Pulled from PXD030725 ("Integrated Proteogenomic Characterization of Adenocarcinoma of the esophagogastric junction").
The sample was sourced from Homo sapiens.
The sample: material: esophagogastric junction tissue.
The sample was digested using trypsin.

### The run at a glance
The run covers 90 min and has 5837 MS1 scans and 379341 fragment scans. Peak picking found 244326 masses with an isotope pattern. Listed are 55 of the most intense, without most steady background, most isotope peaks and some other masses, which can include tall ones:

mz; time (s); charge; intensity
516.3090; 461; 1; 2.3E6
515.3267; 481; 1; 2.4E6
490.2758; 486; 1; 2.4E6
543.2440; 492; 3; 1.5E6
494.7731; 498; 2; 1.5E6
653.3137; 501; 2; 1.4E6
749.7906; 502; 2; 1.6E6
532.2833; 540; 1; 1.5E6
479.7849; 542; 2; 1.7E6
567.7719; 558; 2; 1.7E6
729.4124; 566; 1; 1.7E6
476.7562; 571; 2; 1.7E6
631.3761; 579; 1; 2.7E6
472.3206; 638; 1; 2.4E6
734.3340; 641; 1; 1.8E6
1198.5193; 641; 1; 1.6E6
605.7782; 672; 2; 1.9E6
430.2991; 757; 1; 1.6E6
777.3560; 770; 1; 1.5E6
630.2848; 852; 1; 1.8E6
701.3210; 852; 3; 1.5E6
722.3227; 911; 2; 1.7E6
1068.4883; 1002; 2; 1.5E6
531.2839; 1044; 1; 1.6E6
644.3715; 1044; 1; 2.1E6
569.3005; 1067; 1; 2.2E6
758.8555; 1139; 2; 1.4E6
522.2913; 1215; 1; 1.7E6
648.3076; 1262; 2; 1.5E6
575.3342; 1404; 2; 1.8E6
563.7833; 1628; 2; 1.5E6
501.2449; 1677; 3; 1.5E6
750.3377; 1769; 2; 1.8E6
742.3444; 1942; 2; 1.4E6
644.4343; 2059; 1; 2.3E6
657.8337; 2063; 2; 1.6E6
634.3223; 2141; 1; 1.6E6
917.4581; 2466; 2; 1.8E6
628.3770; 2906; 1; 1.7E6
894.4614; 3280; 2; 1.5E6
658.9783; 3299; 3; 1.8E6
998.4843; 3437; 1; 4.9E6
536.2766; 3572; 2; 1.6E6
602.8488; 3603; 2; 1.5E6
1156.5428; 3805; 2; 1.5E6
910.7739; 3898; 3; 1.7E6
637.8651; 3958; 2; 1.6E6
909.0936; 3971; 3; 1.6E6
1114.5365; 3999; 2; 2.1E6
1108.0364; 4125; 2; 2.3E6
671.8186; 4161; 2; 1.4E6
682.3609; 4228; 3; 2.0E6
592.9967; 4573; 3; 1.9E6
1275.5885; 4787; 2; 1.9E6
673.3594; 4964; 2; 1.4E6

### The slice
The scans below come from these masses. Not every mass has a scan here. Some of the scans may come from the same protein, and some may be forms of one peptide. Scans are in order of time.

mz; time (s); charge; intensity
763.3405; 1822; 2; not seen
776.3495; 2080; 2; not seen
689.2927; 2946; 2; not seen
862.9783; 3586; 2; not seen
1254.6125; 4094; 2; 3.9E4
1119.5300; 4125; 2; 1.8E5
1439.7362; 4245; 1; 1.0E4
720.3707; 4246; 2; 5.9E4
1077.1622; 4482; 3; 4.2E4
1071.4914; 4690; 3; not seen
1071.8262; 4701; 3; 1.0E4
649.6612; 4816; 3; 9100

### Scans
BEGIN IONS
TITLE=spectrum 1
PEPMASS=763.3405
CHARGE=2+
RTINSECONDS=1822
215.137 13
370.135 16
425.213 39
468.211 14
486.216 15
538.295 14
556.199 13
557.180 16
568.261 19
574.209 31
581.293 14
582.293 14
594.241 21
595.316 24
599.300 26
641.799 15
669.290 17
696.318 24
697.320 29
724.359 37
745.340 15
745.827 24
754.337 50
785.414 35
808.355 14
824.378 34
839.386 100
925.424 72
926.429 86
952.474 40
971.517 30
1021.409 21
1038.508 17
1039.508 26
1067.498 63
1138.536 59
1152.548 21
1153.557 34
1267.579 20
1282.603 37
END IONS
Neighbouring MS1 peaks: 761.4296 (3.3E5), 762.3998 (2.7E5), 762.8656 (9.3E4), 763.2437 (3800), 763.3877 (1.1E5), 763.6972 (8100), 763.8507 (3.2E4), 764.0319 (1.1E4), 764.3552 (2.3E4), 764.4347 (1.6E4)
Ions assigned:
y3 +YSR: 425.213
y4 +L: 538.295
y5 +G: 595.316
y6 +E: 724.359
y7 +D: 839.386
y8 +I: 952.474
y9 +D: 1067.498
y10 +A: 1138.536
y11 +E: 1267.579
b6: 574.209
y13-H2O(2+): 697.320
b4-H2O: 370.135
b6-H2O: 556.199
b6-NH3: 557.180
b7-H2O: 669.290
precursor-H2O(2+): 754.337
Possible sequences:
1. NGSEADIDEGLYSR, high, 99%
Apparently also in the isolation window: EIENLTQQYEEK/2 at m/z 762.36, with b4 486.216, y4 568.261, b5 599.300, y5 696.318, y6 824.378, y7 925.424, y8 1038.508, y9 1152.548

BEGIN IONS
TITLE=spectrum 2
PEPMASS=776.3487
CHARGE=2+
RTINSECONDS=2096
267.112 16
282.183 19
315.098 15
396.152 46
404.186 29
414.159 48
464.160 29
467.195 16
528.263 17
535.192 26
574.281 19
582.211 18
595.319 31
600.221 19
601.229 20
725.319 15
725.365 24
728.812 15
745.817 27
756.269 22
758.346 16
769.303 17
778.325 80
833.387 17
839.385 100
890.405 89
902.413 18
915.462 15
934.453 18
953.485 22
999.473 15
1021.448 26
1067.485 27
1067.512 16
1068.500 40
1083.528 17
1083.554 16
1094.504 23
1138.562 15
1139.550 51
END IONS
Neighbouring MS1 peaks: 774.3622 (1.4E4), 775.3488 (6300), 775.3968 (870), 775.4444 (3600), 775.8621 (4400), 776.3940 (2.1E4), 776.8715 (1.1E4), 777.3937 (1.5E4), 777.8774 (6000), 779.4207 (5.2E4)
Ions assigned:
y5: 595.319
y7 +DE: 839.385
y9 +DI: 1067.512
b4: 414.159
b6 +AD: 600.221
y8-H2O: 934.453
b3-H2O: 267.112
b4-H2O: 396.152
b6-H2O: 582.211
Possible sequences:
1. [Delta:H(2)C(2)]-NGSEADIDEGLYSR, low, 40%
2. none of these, low, 60%

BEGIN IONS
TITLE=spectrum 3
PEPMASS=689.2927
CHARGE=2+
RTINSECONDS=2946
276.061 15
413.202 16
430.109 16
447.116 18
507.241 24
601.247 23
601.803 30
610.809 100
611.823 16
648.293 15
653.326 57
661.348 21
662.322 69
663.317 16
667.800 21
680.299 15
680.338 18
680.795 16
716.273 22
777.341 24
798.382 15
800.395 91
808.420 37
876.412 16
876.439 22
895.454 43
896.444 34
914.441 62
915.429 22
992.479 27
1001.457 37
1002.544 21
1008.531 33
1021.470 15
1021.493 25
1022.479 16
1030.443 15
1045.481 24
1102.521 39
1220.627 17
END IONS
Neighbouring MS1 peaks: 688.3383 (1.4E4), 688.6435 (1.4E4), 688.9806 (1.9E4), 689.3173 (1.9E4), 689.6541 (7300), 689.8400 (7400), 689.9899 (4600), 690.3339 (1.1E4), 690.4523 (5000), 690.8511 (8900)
Ions assigned:
y5: 653.326
y6 +F: 800.395
y7 +N: 914.441
y8 +S: 1001.457
y9 +T: 1102.521
b2 +C[Carbamidomethyl]D: 276.061
y7-H2O: 896.444
Possible sequences:
1. C[Carbamidomethyl]DTSNFSDYIR, high, 99%

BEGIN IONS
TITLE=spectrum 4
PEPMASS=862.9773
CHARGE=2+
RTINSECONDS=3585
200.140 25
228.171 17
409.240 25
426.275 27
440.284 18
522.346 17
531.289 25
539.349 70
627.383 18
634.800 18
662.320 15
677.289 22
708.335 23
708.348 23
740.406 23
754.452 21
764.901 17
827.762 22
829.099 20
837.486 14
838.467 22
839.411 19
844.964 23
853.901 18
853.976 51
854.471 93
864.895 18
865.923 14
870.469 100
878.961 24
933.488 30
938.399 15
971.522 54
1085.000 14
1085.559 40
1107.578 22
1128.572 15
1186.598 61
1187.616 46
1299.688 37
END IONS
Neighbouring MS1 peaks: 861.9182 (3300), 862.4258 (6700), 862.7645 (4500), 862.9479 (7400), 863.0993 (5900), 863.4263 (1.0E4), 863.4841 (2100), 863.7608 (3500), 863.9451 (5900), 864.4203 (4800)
Ions assigned:
y4: 531.289
y7 +PLE: 870.469
y8 +T: 971.522
y9 +N: 1085.559
y10 +T: 1186.598
y11 +L: 1299.688
b4: 426.275
b5 +L: 539.349
b7 +TN: 754.452
y13-H2O(2+): 740.406
b4-NH3: 409.240
b8-H2O: 837.486
b8-NH3: 838.467
a2: 200.140
precursor-H2O(2+): 853.976
precursor-NH3(2+): 854.471
Possible sequences:
1. QVVVLTNTPLEDQLR, fairly high, 90%

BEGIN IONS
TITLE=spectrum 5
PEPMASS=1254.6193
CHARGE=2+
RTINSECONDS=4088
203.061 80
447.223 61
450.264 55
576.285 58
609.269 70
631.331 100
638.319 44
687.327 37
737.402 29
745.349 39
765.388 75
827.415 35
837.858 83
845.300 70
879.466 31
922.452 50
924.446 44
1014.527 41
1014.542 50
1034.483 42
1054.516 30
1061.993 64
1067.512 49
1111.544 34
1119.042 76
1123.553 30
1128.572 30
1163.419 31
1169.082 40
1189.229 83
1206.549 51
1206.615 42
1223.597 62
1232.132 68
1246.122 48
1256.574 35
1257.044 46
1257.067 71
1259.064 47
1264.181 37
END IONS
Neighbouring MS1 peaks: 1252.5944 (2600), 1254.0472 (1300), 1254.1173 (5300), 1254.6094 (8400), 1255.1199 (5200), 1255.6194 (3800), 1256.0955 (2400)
Ions assigned:
y9: 1128.572
y18(2+): 1061.993
y20(2+) +TL: 1169.082
b7: 765.388
y9-NH3: 1111.544
Possible sequences:
1. AVTLHDQGTAQWADLSSQFYLR with an M+1 precursor, low, 40%
2. none of these, low, 60%

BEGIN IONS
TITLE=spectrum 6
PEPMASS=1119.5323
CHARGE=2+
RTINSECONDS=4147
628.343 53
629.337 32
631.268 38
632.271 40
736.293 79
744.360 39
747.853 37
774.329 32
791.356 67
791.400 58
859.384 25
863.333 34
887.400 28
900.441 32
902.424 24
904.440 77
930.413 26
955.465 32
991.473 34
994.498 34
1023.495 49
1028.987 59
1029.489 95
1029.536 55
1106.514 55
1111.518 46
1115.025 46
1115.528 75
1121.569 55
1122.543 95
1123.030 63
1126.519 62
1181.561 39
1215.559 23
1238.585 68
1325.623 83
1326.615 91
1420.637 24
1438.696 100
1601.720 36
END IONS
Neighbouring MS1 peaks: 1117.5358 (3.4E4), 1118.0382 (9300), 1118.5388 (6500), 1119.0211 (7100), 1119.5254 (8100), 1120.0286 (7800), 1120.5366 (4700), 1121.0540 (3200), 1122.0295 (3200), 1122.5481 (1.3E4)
Ions assigned:
y5: 631.268
y6 +L: 744.360
y7 +D: 859.384
y8 +A: 930.413
y14: 1601.720
b10: 994.498
b11 +Q: 1122.543
b14(2+) +WAD: 747.853
b18(2+): 955.465
b19(2+) +F: 1028.987
b19(2+) M+1: 1029.489
Possible sequences:
1. AVTLHDQGTAQWADLSSQFY, fairly high, 90%

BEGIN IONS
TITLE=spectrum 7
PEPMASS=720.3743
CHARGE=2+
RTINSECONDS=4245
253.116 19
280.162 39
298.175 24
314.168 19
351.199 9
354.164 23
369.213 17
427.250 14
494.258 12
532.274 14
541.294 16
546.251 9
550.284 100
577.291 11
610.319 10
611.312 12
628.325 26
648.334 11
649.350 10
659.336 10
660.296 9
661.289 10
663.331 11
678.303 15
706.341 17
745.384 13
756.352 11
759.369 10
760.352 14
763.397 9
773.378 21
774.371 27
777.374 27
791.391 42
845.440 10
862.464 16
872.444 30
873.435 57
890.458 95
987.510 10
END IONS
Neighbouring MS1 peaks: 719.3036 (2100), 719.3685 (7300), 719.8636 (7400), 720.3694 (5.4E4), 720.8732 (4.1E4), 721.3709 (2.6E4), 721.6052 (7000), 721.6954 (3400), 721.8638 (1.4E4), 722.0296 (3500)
Ions assigned:
y2 +AY: 253.116
y3 +T: 354.164
y5 +PV: 550.284
y6 +V: 649.350
b3 +LAE: 314.168
b4 +L: 427.250
b5 +N: 541.294
b6 +S: 628.325
b7 +Y: 791.391
b8 +V: 890.458
b9 +P: 987.510
y5-H2O: 532.274
b6-H2O: 610.319
b7-H2O: 773.378
b7-NH3: 774.371
b8-H2O: 872.444
b8-NH3: 873.435
a7: 763.397
a8: 862.464
internal PVT-H2O: 280.162
internal PVT: 298.175
internal PVTA: 369.213
Possible sequences:
1. LAELNSYVPVTAY, high, 99%

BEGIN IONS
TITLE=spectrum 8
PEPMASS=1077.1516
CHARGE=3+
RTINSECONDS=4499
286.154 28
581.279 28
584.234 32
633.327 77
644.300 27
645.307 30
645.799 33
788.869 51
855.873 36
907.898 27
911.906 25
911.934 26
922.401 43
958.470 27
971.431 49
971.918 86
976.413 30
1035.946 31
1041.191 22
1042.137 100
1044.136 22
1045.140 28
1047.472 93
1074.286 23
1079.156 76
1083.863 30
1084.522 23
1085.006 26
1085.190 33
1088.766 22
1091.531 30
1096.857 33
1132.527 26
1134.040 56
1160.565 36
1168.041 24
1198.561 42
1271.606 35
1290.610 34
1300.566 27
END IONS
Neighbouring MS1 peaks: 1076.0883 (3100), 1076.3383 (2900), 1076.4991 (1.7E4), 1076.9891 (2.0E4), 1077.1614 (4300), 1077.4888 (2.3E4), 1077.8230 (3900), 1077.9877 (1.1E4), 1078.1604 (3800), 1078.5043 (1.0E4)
Ions assigned:
y5: 633.327
y9: 1047.472
y10 +L: 1160.565
y11(2+) +E: 645.307
y14(2+) +GMV: 788.869
b9: 976.413
b16(2+): 855.873
y21-H2O(2+): 1168.041
Possible sequences:
1. HGFESGDFVSFSEVQGMVELN[Deamidated]GNQPM[Oxidation]EIK, medium, 70%
2. HGFESGDFVSFSEVQGMVELNGN[Deamidated]QPM[Oxidation]EIK, very low, 15%
3. none of these, very low, 15%

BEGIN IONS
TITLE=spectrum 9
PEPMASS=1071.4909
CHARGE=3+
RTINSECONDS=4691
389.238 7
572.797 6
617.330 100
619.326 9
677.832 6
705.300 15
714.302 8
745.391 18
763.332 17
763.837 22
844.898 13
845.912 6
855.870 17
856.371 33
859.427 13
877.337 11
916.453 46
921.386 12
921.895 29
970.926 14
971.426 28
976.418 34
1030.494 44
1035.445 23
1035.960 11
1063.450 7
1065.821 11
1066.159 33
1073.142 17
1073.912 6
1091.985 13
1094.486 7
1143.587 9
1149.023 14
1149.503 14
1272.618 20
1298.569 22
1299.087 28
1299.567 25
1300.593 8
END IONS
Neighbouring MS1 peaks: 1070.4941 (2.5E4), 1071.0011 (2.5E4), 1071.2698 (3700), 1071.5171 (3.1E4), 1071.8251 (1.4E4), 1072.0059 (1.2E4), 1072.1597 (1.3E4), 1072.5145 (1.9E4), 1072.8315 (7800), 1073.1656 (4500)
Ions assigned:
y3 +EIK: 389.238
y5 +PM: 617.330
y6 +Q: 745.391
y7 +N: 859.427
y8 +G: 916.453
y9 +N: 1030.494
y10 +L: 1143.587
y11 +E: 1272.618
b8: 877.337
b9 +V: 976.418
b10 +S: 1063.450
b14(2+): 763.332
b16(2+) +QG: 855.870
b17(2+) +M: 921.386
b18(2+) +V: 970.926
b19(2+) +E: 1035.445
b20(2+) +L: 1091.985
b21(2+) +N: 1149.023
b24(2+) +GNQ: 1298.569
y12-NH3(2+): 677.832
precursor-NH3(3+): 1065.821
b14(2+) M+1: 763.837
b16(2+) M+1: 856.371
b18(2+) M+1: 971.426
precursor-NH3(3+) M+1: 1066.159
Possible sequences:
1. HGFESGDFVSFSEVQGMVELNGNQPMEIK, high, 99%

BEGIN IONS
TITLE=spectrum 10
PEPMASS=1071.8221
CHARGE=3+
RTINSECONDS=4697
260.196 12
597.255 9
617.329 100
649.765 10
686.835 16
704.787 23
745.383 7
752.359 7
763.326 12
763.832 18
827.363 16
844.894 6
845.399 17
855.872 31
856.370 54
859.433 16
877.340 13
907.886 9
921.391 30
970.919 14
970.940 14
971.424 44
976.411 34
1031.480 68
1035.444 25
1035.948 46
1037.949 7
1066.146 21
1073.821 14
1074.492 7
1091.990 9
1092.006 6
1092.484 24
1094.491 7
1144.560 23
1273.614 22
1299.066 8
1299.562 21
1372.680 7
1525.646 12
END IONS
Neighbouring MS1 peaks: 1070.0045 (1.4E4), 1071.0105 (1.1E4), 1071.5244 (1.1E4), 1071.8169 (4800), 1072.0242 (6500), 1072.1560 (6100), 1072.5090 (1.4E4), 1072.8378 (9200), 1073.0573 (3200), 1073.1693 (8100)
Relative to scan 9, this peptide measures about 0.99 Da heavier. The peaks in common include scan 9's b16(2+), b17(2+), b18(2+), b19(2+), b20(2+), y5, y6 and y7. Shifted by that mass, divided by the ion's charge: that scan's b24(2+) to 1299.066, y9 to 1031.480, y10 to 1144.560, y11 to 1273.614.
Ions assigned:
y2 +IK: 260.196
y5 +PME: 617.329
y6 +Q: 745.383
y7 +N: 859.433
y9 +N[Deamidated]G: 1031.480
y10 +L: 1144.560
y11 +E: 1273.614
y12 +V: 1372.680
y12(2+): 686.835
y13(2+) +M: 752.359
y15(2+) +QG: 844.894
b8: 877.340
b9 +V: 976.411
b14: 1525.646
b14(2+): 763.326
b15(2+) +Q: 827.363
b16(2+) +G: 855.872
b17(2+) +M: 921.391
b18(2+) +V: 970.919
b19(2+) +E: 1035.444
b20(2+) +L: 1091.990
b24(2+): 1299.066
b13-H2O(2+): 704.787
precursor-NH3(3+): 1066.146
b14(2+) M+1: 763.832
b16(2+) M+1: 856.370
b19(2+) M+1: 1035.948
b20(2+) M+1: 1092.484
b24(2+) M+1: 1299.562
Possible sequences:
1. HGFESGDFVSFSEVQGMVELN[Deamidated]GNQPMEIK, fairly high, 85%
2. none of these, very low, 15%

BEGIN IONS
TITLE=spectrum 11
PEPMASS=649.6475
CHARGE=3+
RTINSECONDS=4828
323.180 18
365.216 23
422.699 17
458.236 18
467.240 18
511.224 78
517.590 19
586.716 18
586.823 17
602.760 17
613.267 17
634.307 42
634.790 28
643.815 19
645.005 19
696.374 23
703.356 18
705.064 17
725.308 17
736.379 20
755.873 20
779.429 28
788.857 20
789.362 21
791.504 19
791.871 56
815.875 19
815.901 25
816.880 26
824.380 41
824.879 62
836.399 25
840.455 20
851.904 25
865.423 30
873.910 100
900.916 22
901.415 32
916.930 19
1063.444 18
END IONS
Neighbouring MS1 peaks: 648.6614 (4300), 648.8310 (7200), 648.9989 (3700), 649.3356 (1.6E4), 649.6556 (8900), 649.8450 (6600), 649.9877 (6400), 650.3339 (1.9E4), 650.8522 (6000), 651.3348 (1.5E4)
Ions assigned:
y3 +FAK: 365.216
y7: 779.429
y14(2+): 788.857
y15(2+) +A: 824.380
y16(2+) +V: 873.910
y15-NH3(2+): 815.875
y14(2+) M+1: 789.362
y15(2+) M+1: 824.879
Possible sequences:
1. SLVASLAEPDFVVTDFAK plus a calcium ion in place of two protons (+37.947 Da), site not determined, very low, 35%
2. none of these, medium, 65%

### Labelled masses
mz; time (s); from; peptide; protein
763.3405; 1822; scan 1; NGSEADIDEGLYSR; UBA1
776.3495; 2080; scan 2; [Delta:H(2)C(2)]-NGSEADIDEGLYSR (only a guess); UBA1, if the peptide is right
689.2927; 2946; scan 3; C[Carbamidomethyl]DTSNFSDYIR; UBA1
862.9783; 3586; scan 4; QVVVLTNTPLEDQLR; UBA1
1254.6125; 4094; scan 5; AVTLHDQGTAQWADLSSQFYLR with an M+1 precursor (only a guess); UBA1, if the peptide is right
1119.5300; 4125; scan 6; AVTLHDQGTAQWADLSSQFY; UBA1
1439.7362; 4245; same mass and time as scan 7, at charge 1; LAELNSYVPVTAY; UBA1
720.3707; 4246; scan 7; LAELNSYVPVTAY; UBA1
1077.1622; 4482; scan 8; HGFESGDFVSFSEVQGMVELN[Deamidated]GNQPM[Oxidation]EIK (site uncertain); UBA1
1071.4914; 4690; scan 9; HGFESGDFVSFSEVQGMVELNGNQPMEIK; UBA1
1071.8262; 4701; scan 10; HGFESGDFVSFSEVQGMVELN[Deamidated]GNQPMEIK; UBA1
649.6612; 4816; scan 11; SLVASLAEPDFVVTDFAK and a calcium ion in place of two protons (+37.947 Da), position not fixed by the fragments (only a guess); UBA1, if the peptide is right

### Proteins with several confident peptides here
- Scans 1, 3, 4, 6, 7, 8, 9 and 10: 6 peptides of Ubiquitin-like modifier-activating enzyme 1 (UBA1, P22314). These scans cover residues 44-57, 98-117, 135-147, 160-174, 240-268 and 278-288 of its 1058 residues. Scans 2, 5 and 11 may belong here too.